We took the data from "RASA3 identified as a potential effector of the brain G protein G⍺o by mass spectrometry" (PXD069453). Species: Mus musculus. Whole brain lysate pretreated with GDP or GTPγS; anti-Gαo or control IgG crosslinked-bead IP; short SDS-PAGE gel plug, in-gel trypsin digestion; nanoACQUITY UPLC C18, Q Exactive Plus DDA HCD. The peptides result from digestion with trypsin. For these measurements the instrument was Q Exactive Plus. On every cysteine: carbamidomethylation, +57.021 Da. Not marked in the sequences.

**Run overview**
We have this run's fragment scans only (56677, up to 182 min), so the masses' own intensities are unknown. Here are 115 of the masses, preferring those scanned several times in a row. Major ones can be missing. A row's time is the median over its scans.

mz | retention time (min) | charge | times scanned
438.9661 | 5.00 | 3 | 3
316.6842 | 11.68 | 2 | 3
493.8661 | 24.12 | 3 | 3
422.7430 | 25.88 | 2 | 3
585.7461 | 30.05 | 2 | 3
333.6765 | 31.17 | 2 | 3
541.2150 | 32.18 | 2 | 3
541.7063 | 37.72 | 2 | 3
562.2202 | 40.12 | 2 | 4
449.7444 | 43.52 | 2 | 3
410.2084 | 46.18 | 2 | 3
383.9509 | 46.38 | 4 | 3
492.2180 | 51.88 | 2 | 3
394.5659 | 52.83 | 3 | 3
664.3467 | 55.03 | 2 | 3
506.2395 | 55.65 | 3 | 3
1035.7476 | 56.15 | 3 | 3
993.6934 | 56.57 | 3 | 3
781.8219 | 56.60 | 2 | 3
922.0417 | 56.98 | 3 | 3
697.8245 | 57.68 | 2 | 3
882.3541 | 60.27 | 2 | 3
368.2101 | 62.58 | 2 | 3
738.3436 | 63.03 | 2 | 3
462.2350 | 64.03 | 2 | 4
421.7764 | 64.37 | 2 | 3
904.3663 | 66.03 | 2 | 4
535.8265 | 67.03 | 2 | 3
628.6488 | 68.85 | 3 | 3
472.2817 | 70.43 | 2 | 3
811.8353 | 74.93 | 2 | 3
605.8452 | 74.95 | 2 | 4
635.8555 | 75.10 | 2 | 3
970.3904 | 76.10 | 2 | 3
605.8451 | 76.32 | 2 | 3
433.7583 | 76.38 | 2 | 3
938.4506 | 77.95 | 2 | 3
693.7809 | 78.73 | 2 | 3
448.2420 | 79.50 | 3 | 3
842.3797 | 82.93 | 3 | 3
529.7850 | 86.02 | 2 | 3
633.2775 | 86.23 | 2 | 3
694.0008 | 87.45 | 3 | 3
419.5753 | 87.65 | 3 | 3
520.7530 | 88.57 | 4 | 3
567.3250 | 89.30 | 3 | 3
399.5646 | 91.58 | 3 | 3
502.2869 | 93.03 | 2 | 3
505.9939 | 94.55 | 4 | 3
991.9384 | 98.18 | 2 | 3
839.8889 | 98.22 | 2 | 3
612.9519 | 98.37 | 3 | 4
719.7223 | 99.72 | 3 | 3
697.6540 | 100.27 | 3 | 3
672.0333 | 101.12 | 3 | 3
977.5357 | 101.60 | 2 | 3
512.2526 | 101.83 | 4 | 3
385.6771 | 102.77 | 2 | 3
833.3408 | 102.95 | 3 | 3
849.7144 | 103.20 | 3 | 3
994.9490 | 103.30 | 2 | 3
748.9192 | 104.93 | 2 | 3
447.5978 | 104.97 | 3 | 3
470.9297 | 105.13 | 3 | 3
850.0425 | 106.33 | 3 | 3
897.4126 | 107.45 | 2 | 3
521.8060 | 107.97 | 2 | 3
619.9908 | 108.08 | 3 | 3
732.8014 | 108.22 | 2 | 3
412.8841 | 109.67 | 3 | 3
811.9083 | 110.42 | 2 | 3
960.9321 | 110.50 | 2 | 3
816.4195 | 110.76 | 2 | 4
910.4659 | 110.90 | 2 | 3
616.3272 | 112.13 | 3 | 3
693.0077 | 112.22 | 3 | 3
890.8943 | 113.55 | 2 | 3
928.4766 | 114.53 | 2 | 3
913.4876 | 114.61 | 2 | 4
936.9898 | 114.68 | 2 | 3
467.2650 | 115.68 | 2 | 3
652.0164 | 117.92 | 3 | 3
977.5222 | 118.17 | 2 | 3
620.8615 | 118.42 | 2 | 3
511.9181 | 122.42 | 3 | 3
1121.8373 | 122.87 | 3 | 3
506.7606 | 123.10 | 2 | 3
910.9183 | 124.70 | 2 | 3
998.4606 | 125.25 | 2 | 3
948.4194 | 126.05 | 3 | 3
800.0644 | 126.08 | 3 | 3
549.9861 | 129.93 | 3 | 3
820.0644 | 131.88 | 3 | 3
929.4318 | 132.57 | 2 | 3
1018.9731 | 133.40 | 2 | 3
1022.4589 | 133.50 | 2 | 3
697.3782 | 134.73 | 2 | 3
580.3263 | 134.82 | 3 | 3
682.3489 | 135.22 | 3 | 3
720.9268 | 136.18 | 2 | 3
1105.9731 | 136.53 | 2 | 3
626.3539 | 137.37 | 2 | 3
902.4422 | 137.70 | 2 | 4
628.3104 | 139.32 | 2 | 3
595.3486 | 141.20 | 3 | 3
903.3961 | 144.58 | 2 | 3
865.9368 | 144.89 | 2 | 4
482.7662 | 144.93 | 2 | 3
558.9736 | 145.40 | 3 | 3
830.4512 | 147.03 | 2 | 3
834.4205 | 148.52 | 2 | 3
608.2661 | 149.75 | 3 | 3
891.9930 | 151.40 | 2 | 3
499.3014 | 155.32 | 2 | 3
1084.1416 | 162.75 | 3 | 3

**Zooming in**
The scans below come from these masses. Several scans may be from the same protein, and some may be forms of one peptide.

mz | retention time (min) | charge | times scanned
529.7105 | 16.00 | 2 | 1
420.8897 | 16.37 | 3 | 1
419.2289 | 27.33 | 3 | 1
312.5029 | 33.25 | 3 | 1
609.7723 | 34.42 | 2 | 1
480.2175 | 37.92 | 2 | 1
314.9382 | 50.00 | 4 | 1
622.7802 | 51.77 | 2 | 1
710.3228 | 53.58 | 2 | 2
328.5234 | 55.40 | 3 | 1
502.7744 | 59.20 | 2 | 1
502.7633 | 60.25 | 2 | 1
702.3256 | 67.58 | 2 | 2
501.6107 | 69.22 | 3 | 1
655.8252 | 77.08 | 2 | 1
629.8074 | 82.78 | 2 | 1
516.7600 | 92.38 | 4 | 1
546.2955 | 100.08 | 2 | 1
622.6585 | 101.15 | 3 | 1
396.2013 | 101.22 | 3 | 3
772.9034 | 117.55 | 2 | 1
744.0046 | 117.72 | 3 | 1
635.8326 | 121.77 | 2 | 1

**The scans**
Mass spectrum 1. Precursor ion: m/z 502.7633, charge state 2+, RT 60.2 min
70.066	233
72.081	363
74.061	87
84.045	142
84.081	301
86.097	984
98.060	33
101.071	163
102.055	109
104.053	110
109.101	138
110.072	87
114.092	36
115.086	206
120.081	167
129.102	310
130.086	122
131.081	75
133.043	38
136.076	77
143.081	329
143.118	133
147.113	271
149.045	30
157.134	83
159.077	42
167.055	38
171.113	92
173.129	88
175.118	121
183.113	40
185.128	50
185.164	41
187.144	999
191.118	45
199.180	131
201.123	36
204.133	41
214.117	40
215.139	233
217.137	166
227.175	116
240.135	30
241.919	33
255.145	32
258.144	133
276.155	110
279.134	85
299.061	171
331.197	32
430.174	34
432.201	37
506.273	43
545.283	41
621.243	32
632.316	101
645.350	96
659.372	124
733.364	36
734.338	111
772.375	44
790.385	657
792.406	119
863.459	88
Candidate: TLGTSLCPR [confident]
From: WD repeat-containing protein 20 (Wdr20, Q9D5R2)
Peak annotations:
y1	175.118
y3	432.201
y4	545.283
y5	632.316
y7	790.385
b2	215.139
y2-17	255.145
y7-18	772.375
a1	74.061
a2	187.144
immonium P	70.066
immonium L/I	86.097
immonium C(cam)	133.043

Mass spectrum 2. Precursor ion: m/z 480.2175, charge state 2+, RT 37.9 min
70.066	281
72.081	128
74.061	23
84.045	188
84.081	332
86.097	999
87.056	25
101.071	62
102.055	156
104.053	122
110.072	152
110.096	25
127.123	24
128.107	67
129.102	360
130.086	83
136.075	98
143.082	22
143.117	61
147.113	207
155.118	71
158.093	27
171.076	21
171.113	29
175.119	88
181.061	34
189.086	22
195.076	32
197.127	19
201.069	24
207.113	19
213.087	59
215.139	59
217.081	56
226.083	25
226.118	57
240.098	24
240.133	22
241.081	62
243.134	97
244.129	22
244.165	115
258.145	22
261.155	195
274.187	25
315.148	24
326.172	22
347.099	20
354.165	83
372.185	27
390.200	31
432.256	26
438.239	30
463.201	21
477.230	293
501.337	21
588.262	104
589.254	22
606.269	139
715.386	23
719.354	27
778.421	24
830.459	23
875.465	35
Candidate: (-17.03)-QELESENK [confident]
From: Unconventional myosin-Va (Myo5a, Q99104) (or a close relative)
Peak annotations:
y1	147.113
y2	261.155
y3	390.200
y4	477.230
y5	606.269
y6	719.354
b2	241.081
b3	354.165
y1-18	129.102
y1-17	130.086
y2-17	244.129
y3-18	372.185
y5-18	588.262
a1	84.045
a2	213.087
a3	326.172
ES-28 internal	189.086
EL-28 internal	215.139
ES internal	217.081
EL internal	243.134
immonium K-17	84.081
immonium L/I	86.097
immonium N	87.056
immonium Q	101.071
immonium E	102.055

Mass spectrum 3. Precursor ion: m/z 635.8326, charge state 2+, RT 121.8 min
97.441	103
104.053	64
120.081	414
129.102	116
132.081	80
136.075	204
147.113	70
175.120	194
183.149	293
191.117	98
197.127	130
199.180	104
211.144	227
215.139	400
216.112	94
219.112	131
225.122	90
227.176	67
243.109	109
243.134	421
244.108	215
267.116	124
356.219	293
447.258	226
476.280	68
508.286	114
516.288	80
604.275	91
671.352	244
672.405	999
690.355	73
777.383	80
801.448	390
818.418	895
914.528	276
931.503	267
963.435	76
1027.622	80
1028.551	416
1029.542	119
Candidate: AGNPIFYYVAR [confident]
From: Neurofibromin (Nf1, Q04690)
Peak annotations:
y1	175.120
y4	508.286
y5	671.352
y6	818.418
y7	931.503
y8	1028.551
b3	243.109
immonium F	120.081
immonium Y	136.075

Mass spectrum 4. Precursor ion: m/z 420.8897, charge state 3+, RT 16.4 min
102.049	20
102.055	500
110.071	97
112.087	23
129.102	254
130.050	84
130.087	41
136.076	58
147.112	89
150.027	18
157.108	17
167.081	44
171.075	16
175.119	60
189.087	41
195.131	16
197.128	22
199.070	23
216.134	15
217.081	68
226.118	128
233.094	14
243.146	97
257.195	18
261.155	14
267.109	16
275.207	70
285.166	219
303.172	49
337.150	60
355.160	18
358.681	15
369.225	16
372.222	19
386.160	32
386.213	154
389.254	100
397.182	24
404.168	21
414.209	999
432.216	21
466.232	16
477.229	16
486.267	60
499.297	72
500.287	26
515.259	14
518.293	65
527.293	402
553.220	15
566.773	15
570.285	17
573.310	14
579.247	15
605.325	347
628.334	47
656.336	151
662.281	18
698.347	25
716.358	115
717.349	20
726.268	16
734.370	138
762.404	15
Candidate: RQELESENKK [confident]
From: Unconventional myosin-Va (Myo5a, Q99104) (or a close relative)
Peak annotations:
y1	147.112
y2	275.207
y3	389.254
y3^2	195.131
y4	518.293
y5	605.325
y6	734.370
b2	285.166
b3	414.209
b4	527.293
b5	656.336
y1-18	129.102
y1-17	130.087
y2-18	257.195
y3-17	372.222
y4-18	500.287
y6-18	716.358
y6-17	717.349
y6-18^2	358.681
b3-17	397.182
a3	386.213
a4	499.297
ES-28 internal	189.087
ES-18 internal	199.070
ES internal	217.081
NK internal	243.146
immonium E	102.055
immonium R-17	112.087

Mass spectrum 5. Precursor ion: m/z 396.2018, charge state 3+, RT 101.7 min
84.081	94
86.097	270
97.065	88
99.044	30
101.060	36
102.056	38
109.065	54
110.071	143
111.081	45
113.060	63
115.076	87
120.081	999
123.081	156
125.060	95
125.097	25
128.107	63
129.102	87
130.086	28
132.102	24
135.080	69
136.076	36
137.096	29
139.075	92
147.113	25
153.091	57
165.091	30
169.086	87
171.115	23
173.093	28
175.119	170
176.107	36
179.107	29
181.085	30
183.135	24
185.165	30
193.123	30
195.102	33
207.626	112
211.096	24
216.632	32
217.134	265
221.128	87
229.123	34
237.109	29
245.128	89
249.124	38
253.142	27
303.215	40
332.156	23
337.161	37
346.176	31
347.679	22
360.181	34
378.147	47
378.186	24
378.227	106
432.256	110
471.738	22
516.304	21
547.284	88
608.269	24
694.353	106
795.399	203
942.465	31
Candidate: FPFTFDEKR [confident]
From: Unconventional myosin-Va (Myo5a, Q99104)
Peak annotations:
y1	175.119
y2	303.215
y3	432.256
y3^2	216.632
y4	547.284
y5	694.353
y5^2	347.679
y6	795.399
y7	942.465
y7^2	471.738
b2	245.128
y3-18^2	207.626
a2	217.134
FT-28 internal	221.128
FT internal	249.124
PFT internal	346.176
PFTFD internal	608.269
immonium K-17	84.081
immonium E	102.056
immonium F	120.081

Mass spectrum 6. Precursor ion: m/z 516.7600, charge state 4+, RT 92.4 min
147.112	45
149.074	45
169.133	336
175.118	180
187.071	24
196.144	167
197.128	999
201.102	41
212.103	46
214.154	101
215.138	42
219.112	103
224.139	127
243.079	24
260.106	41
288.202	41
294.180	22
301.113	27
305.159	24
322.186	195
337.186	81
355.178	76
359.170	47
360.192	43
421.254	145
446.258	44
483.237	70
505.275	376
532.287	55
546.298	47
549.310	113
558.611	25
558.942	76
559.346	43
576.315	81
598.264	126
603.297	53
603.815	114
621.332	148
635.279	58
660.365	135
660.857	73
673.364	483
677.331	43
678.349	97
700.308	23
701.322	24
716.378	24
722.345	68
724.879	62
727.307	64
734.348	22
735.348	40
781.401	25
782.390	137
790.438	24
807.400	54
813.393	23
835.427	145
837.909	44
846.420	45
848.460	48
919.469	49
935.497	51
Candidate: QLMQDELDRKEEQVFR [confident]
From: Unconventional myosin-Va (Myo5a, Q99104)
Peak annotations:
y1	175.118
y2	322.186
y3	421.254
y4	549.310
y5	678.349
y6	807.400
y7	935.497
y8^2	546.298
y9^2	603.815
y10^2	660.365
y11^2	724.879
y12^2	782.390
y13^2	846.420
y2-17	305.159
y4-17	532.287
y13-17^2	837.909
b2-18	224.139
b3-18	355.178
b4-18	483.237
b5-18	598.264
b6-18	727.307
b13-18^2	813.393
a2	214.154

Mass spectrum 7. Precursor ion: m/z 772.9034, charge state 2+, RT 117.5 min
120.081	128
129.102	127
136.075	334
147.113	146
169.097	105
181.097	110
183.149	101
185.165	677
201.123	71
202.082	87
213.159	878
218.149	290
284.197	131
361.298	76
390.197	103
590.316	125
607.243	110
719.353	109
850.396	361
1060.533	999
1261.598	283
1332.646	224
Candidate: VLASNPIMESIGN(+0.98)AK [confident]
From: Unconventional myosin-Va (Myo5a, Q99104)
Peak annotations:
y1	147.113
y2	218.149
y4	390.197
y6	590.316
y7	719.353
y8	850.396
y10	1060.533
y12	1261.598
y13	1332.646
b2	213.159
b3	284.197
y1-18	129.102
y2-17	201.123
a2	185.165
SN internal	202.082

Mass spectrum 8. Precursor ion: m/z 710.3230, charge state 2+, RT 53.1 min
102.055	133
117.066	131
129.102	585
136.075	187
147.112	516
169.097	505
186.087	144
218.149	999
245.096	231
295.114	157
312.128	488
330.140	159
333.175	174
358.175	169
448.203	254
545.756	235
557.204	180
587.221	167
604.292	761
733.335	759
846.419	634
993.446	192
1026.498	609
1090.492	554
Candidate: QGGSPM(+15.99)IEGVDDAK [confident]
From: Unconventional myosin-Va (Myo5a, Q99104)
Peak annotations:
y1	147.112
y2	218.149
y3	333.175
y4	448.203
y6	604.292
y7	733.335
y8	846.419
y9	993.446
y10	1090.492
y10^2	545.756
b2	186.087
b4	330.140
y1-18	129.102
b4-18	312.128
b6-17	557.204
PM(+15.99) internal	245.096
immonium E	102.055

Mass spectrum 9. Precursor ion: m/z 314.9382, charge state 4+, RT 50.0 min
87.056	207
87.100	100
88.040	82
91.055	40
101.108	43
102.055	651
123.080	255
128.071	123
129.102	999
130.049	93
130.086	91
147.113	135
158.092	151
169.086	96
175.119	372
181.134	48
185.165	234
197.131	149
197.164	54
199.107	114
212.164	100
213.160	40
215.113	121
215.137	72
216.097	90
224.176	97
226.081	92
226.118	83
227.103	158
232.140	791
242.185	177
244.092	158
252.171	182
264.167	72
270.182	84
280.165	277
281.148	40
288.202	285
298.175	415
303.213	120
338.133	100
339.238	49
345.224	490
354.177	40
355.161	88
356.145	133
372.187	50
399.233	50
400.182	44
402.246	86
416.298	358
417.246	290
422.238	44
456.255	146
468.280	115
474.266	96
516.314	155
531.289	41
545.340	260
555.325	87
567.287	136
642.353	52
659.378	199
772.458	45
Candidate: LKNELNELRK [possible]; or KLKNELNELR [possible]
Another sequence also explains some of the peaks.
From: Unconventional myosin-Va (Myo5a, Q99104), if the peptide is right
Peak annotations, taking the likeliest candidate:
y1	147.113
y2	303.213
y3	416.298
y4	545.340
y5	659.378
y6	772.458
b2	242.185
y1-18	129.102
y1-17	130.086
y4-18^2	264.167
y5-17	642.353
b2-18	224.176
immonium N	87.056
immonium K	101.108
immonium E	102.055

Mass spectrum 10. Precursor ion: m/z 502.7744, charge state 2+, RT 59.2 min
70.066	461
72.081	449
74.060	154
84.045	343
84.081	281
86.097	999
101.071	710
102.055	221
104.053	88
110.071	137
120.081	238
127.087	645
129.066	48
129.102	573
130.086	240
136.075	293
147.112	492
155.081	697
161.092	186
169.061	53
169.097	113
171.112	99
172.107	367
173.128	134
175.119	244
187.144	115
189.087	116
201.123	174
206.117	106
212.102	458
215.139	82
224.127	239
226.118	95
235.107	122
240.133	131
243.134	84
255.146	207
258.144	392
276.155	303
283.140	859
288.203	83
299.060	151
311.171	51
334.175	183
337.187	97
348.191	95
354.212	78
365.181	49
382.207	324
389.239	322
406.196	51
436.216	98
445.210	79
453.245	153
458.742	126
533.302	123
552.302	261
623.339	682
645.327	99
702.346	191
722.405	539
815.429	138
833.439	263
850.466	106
Candidate: (+26.02)-AGQVAYLEK [probable]
From: Unconventional myosin-Va (Myo5a, Q99104) (or a close relative)
Peak annotations:
y1	147.112
y2	276.155
y3	389.239
y4	552.302
y5	623.339
y6	722.405
y7	850.466
b2	155.081
b3	283.140
b4	382.207
b5	453.245
y1-18	129.102
y1-17	130.086
y2-18	258.144
y7-17	833.439
b4-17	365.181
b5-17	436.216
a1	70.066
a2	127.087
a3	255.146
a4	354.212
VA internal	171.112
LE-28 internal	215.139
AY internal	235.107
LE internal	243.134
VAY internal	334.175
AYL internal	348.191
YLE internal	406.196
immonium V	72.081
immonium E-18	84.045
immonium K-17	84.081
immonium L/I	86.097
immonium Q	101.071
immonium E	102.055
immonium Y	136.075

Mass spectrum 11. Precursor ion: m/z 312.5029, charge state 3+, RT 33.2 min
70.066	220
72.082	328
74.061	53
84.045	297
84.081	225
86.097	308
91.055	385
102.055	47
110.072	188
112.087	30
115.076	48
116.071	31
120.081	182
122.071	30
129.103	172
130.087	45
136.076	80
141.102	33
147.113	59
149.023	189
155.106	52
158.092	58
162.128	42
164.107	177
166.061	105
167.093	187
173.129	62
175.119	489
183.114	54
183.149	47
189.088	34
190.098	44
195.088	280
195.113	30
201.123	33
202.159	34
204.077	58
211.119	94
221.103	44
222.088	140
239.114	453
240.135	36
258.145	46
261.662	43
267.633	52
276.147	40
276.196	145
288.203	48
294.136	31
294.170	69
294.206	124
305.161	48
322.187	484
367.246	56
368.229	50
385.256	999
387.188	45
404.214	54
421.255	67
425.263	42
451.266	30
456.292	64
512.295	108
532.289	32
Relative to scan 6, the neutral mass is about 1128.52 Da lighter. Recurring here: scan 6's y1, y2 and y3.
Candidate: KEEQVFR [confident]
From: Unconventional myosin-Va (Myo5a, Q99104)
Peak annotations:
y1	175.119
y2	322.187
y3	421.255
b2	258.145
b3	387.188
y1-17	158.092
y2-17	305.161
y4-17	532.289
b2-18	240.135
immonium V	72.082
immonium E-18	84.045
immonium K-17	84.081
immonium E	102.055
immonium R-17	112.087
immonium F	120.081

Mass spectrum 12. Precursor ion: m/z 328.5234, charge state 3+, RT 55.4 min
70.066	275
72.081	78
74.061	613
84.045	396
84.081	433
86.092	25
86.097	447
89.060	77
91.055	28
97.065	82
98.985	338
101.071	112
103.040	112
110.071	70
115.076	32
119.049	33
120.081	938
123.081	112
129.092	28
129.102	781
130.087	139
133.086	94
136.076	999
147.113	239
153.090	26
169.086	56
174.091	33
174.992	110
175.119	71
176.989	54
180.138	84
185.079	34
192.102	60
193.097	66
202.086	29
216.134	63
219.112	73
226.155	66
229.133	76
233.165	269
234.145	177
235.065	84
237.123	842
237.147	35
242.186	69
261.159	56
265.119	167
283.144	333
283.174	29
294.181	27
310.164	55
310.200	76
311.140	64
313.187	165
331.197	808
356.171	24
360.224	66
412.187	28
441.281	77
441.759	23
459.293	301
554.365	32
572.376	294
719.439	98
Candidate: TYFLKPSK [confident]
From: Protein NipSnap homolog 3B (Nipsnap3b, Q9CQE1)
Peak annotations:
y1	147.113
y1^2	74.061
y2	234.145
y3	331.197
y4	459.293
y5	572.376
y6	719.439
y6^2	360.224
y7^2	441.759
b2	265.119
b3	412.187
y1-18	129.102
y1-17	130.087
y2-18	216.134
y3-18	313.187
y4-18	441.281
y5-18	554.365
a2	237.123
KP internal	226.155
FL-28 internal	233.165
LK internal	242.186
FL internal	261.159
YF-28 internal	283.144
YF internal	311.140
immonium P	70.066
immonium K-17	84.081
immonium L/I	86.097
immonium F	120.081
immonium Y	136.076

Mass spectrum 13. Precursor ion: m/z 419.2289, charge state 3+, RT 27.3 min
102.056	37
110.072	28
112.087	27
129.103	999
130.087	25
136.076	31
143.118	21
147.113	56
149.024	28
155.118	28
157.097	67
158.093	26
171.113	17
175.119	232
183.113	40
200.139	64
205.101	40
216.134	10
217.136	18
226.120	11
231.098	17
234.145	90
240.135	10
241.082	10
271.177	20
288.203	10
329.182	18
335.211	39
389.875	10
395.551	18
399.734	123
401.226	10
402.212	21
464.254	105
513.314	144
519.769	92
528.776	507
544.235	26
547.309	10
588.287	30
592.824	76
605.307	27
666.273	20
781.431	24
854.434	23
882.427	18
Candidate: AKEEERPQIR [confident]
From: Unconventional myosin-Va (Myo5a, Q99104)
Peak annotations:
y1	175.119
y2	288.203
y4	513.314
y5^2	335.211
y6^2	399.734
y7^2	464.254
y8^2	528.776
y9^2	592.824
y9^3	395.551
b2	200.139
b3	329.182
y1-17	158.093
y2-17	271.177
y6-17	781.431
y8-18^2	519.769
b2-17	183.113
PQ internal	226.120
EEER internal	544.235
immonium E	102.056
immonium R-17	112.087

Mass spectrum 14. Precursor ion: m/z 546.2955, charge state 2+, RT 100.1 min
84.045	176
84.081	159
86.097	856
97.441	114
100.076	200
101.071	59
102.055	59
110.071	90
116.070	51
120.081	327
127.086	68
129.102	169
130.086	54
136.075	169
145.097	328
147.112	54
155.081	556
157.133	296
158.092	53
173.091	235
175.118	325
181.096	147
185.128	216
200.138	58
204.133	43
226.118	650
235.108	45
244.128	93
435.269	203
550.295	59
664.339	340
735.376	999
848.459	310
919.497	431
Candidate: ATALANDFLR [confident]
From: Palmitoyl thioesterase CPT1C (Cpt1c, Q8BGD5)
Peak annotations:
y1	175.118
y3	435.269
y4	550.295
y5	664.339
y6	735.376
y7	848.459
y8	919.497
b2	173.091
b3	244.128
y1-17	158.092
b2-18	155.081
b3-18	226.118
a2	145.097
AL-28 internal	157.133
AL internal	185.128
immonium L/I	86.097
immonium F	120.081

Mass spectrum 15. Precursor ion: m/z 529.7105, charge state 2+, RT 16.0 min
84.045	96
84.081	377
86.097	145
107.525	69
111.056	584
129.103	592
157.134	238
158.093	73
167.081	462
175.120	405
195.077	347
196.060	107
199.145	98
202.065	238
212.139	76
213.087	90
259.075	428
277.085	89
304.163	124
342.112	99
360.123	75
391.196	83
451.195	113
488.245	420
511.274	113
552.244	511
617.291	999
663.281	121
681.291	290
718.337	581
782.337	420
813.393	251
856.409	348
Candidate: EM(+15.99)TETM(+15.99)ER [confident]
From: Unconventional myosin-Va (Myo5a, Q99104)
Peak annotations:
y1	175.120
y2	304.163
y3	451.195
y4	552.244
y5	681.291
y6	782.337
b2	277.085
y1-17	158.093
y4-64	488.245
y5-64	617.291
y5-18	663.281
y6-64	718.337
b2-64	213.087
b2-18	259.075
b3-18	360.123
immonium E-18	84.045

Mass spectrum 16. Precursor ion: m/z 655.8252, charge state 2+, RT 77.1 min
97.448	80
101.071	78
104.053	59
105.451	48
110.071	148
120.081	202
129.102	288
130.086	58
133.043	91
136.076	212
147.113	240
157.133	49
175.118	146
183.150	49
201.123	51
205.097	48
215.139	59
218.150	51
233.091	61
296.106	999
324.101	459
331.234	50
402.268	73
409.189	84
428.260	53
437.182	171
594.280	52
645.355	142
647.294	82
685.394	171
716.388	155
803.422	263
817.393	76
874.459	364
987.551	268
Candidate: CYIASAGADALAK [confident]
From: Striatin (Strn, O55106)
Peak annotations:
y1	147.113
y2	218.150
y3	331.234
y4	402.268
y7	645.355
y8	716.388
y9	803.422
y10	874.459
y11	987.551
b2	324.101
b3	437.182
y1-18	129.102
y1-17	130.086
y2-17	201.123
a1	133.043
a2	296.106
a3	409.189
immonium Y	136.076

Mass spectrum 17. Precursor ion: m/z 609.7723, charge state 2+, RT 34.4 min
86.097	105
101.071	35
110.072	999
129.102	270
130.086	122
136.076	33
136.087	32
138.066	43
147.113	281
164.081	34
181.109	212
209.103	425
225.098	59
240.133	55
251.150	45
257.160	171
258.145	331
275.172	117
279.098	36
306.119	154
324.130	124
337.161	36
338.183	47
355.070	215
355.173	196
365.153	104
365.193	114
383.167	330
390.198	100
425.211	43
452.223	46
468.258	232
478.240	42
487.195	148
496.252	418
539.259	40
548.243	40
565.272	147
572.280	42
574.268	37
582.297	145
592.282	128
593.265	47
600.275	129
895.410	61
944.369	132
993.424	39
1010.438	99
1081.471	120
Candidate: HADYLNDDQK [confident]
From: Unconventional myosin-Va (Myo5a, Q99104)
Peak annotations:
y1	147.113
y2	275.172
y3	390.198
y7	895.410
y8	1010.438
y9	1081.471
b2	209.103
b3	324.130
b4	487.195
b5	600.275
b8	944.369
y1-18	129.102
y1-17	130.086
y2-18	257.160
y2-17	258.145
y8-17	993.424
b3-18	306.119
a2	181.109
a5	572.280
DY internal	279.098
immonium L/I	86.097
immonium Q	101.071
immonium H	110.072
immonium Y	136.076

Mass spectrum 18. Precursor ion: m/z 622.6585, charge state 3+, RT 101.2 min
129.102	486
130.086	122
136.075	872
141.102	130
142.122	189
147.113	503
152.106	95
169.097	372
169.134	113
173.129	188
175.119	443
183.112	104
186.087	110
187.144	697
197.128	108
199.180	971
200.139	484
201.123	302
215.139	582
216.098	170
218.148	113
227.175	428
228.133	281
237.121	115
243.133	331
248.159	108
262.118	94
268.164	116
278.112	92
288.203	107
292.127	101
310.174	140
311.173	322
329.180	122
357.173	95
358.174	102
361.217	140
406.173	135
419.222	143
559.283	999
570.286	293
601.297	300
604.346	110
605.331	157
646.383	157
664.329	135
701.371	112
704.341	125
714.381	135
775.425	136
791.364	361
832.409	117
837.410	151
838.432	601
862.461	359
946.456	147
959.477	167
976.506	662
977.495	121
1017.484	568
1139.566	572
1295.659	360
Candidate: LTNLEGVYNSETEKLR [confident]
From: Unconventional myosin-Va (Myo5a, Q99104)
Peak annotations:
y1	175.119
y2	288.203
y5	646.383
y6	775.425
y7	862.461
y8	976.506
y9	1139.566
y9^2	570.286
y11	1295.659
b2	215.139
b3	329.180
y3-17^2	200.139
y8-17	959.477
y12-17^2	704.341
b2-18	197.128
b3-18	311.173
b15-18^2	837.410
a2	187.144
NLE internal	357.173
immonium Y	136.075

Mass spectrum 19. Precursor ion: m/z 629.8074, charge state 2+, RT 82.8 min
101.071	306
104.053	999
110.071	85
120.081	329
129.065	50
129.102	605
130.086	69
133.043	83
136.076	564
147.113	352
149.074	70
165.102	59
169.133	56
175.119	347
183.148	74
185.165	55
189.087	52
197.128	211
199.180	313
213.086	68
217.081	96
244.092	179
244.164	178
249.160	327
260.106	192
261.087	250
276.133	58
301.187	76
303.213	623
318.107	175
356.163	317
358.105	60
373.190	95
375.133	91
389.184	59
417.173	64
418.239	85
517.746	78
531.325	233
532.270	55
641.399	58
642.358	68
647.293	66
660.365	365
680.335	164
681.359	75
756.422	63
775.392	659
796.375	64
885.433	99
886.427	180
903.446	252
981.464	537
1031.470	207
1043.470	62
Candidate: (-17.03)-QLMQDELDRK [confident]
From: Unconventional myosin-Va (Myo5a, Q99104)
Peak annotations:
y1	147.113
y2	303.213
y3	418.239
y4	531.325
y5	660.365
y6	775.392
y7	903.446
y8^2	517.746
b3	356.163
y1-18	129.102
y1-17	130.086
y5-18	642.358
y7-18	885.433
y7-17	886.427
a2	197.128
QD internal	244.092
MQ internal	260.106
LMQ internal	373.190
MQD internal	375.133
immonium Q	101.071
immonium M	104.053

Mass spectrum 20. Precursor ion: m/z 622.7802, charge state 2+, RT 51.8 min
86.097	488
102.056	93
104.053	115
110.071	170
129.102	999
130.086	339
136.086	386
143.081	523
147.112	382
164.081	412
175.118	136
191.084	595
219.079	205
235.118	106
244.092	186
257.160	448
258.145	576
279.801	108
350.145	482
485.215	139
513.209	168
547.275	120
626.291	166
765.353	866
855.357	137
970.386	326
Relative to scan 17, the neutral mass is about 26.02 Da heavier. The peaks in common include scan 17's y1. Moved by the same mass: scan 17's b2 to 235.118, b3 to 350.145, b4 to 513.209, b5 to 626.291, b8 to 970.386.
Candidate: (+26.02)-HADYLNDDQK [probable]
From: Unconventional myosin-Va (Myo5a, Q99104)
Peak annotations:
y1	147.112
b1	164.081
b2	235.118
b3	350.145
b4	513.209
b5	626.291
b7	855.357
b8	970.386
y1-18	129.102
y1-17	130.086
y2-18	257.160
y2-17	258.145
a1	136.086
a4	485.215
DQ internal	244.092
immonium L/I	86.097
immonium H	110.071

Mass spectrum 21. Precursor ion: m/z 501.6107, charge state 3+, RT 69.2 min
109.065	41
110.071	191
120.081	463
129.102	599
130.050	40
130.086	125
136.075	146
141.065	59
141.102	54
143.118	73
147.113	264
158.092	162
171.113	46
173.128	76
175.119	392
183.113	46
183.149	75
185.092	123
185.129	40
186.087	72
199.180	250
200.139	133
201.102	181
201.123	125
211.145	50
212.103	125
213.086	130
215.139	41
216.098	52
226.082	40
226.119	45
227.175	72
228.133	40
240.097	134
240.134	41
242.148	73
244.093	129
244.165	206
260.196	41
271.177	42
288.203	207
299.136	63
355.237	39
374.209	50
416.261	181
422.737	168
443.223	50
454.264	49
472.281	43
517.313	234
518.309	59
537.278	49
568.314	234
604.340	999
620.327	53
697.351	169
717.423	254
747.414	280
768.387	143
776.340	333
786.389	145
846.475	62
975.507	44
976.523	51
Candidate: ETLKNEALSTQLR [confident]
From: Glutamine--tRNA ligase (Qars1, Q8BML9)
Peak annotations:
y1	175.119
y2	288.203
y3	416.261
y4	517.313
y5	604.340
y6	717.423
b4	472.281
b7	786.389
y1-17	158.092
y2-17	271.177
b2-18	213.086
b4-18	454.264
b5-18	568.314
b6-18	697.351
b7-18	768.387
KNEA internal	443.223

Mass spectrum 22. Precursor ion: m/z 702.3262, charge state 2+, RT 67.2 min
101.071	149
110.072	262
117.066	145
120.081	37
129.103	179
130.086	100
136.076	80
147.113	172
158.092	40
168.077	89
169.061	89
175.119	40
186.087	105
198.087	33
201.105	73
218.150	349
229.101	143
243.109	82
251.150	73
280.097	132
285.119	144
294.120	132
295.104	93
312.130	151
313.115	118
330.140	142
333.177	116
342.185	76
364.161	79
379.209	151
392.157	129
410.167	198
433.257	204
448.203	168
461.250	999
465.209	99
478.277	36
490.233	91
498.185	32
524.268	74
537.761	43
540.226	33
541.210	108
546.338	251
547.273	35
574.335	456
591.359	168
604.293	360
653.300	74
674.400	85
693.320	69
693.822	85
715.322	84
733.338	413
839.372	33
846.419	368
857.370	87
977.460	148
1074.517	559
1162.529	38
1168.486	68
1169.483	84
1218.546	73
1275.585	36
Against scan 8, the neutral mass is about 15.99 Da lighter. Recurring here: that scan's b4, y1, y2, y3, y4, y6, y7 and y8. Shifted by that mass, divided by the ion's charge: scan 8's y9 to 977.460, y10 to 1074.517, y10^2 to 537.761.
Candidate: QGGSPMIEGVDDAK [confident]
From: Unconventional myosin-Va (Myo5a, Q99104)
Peak annotations:
y1	147.113
y2	218.150
y3	333.177
y4	448.203
y5	547.273
y6	604.293
y7	733.338
y8	846.419
y9	977.460
y10	1074.517
y10^2	537.761
y13	1275.585
b2	186.087
b3	243.109
b4	330.140
y1-18	129.103
y1-17	130.086
y7-18	715.322
b2-18	168.077
b2-17	169.061
b4-18	312.130
b4-17	313.115
b5-17	410.167
b6-18	540.226
b6-17	541.210
b7-18	653.300
b9-18	839.372
b12-18	1168.486
b12-17	1169.483
a1	101.071
a2	158.092
prec-18^2	693.320
PM-28 internal	201.105
PM internal	229.101
PMI internal	342.185
prec-18^2 M+1	693.822

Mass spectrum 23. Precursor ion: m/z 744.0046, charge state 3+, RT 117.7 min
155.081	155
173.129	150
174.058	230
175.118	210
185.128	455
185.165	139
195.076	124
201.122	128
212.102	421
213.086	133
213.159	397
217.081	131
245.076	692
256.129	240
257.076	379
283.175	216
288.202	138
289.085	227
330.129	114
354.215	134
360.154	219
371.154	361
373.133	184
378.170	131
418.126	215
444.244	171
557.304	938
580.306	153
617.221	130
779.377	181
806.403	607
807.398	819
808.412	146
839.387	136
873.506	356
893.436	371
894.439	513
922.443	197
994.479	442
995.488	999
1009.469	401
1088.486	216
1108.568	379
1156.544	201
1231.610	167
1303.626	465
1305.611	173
Candidate: (+42.01)-MDEQAGPGVFFSNNHPGAGGAK [probable]
From: Striatin (Strn, O55106)
Peak annotations:
y7	557.304
y9	808.412
y10	922.443
y11	1009.469
y12	1156.544
y13	1303.626
y17^2	807.398
b1	174.058
b2	289.085
b3	418.126
b5	617.221
y2-17	201.122
GPG internal	212.102
DEQ internal	373.133
Probably mixed in: ETFLTSPEELYR, charge 2, m/z 742.87; its peaks: y1 175.118, y4 580.306, y6 806.403, y7 893.436, y8 994.479

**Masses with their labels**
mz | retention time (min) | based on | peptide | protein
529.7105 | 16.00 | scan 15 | EM(+15.99)TETM(+15.99)ER | Myo5a
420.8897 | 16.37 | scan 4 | RQELESENKK | Myo5a (or a close relative)
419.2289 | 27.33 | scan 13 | AKEEERPQIR | Myo5a
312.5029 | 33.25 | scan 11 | KEEQVFR | Myo5a
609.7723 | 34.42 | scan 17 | HADYLNDDQK | Myo5a
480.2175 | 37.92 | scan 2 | (-17.03)-QELESENK | Myo5a (or a close relative)
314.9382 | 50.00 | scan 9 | LKNELNELRK (uncertain) | Myo5a, if the peptide is right
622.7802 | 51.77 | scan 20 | (+26.02)-HADYLNDDQK | Myo5a
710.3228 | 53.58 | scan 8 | QGGSPM(+15.99)IEGVDDAK | Myo5a
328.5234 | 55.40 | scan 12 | TYFLKPSK | Nipsnap3b
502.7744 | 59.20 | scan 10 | (+26.02)-AGQVAYLEK | Myo5a (or a close relative)
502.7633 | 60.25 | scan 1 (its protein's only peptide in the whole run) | TLGTSLCPR | Wdr20 (rests on one peptide)
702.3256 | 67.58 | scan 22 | QGGSPMIEGVDDAK | Myo5a
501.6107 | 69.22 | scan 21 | ETLKNEALSTQLR | Qars1
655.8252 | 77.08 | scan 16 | CYIASAGADALAK | Strn
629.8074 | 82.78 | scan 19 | (-17.03)-QLMQDELDRK | Myo5a
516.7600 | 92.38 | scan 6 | QLMQDELDRKEEQVFR | Myo5a
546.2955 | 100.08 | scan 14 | ATALANDFLR | Cpt1c
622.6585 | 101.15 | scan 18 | LTNLEGVYNSETEKLR | Myo5a
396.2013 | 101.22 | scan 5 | FPFTFDEKR | Myo5a
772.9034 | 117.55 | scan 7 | VLASNPIMESIGN(+0.98)AK | Myo5a
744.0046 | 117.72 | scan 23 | (+42.01)-MDEQAGPGVFFSNNHPGAGGAK | Strn
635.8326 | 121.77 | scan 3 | AGNPIFYYVAR | Nf1

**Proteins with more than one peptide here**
- Scans 2, 4, 5, 6, 7, 8, 10, 11, 13, 15, 17, 18, 19, 20 and 22: 13 peptides of Unconventional myosin-Va (Myo5a, Q99104). These scans cover residues 196-210, 290-303, 668-676, 752-760, 950-965, 1051-1058, 1170-1185, 1188-1197, 1208-1217 and 1517-1526 of its 1853 residues. 3 of the peptides could also come from a close relative. Scan 9 may belong here too.
- Scans 16 and 23: 2 peptides of Striatin (Strn, O55106). These scans cover residues 1-22 and 765-777 of its 780 residues.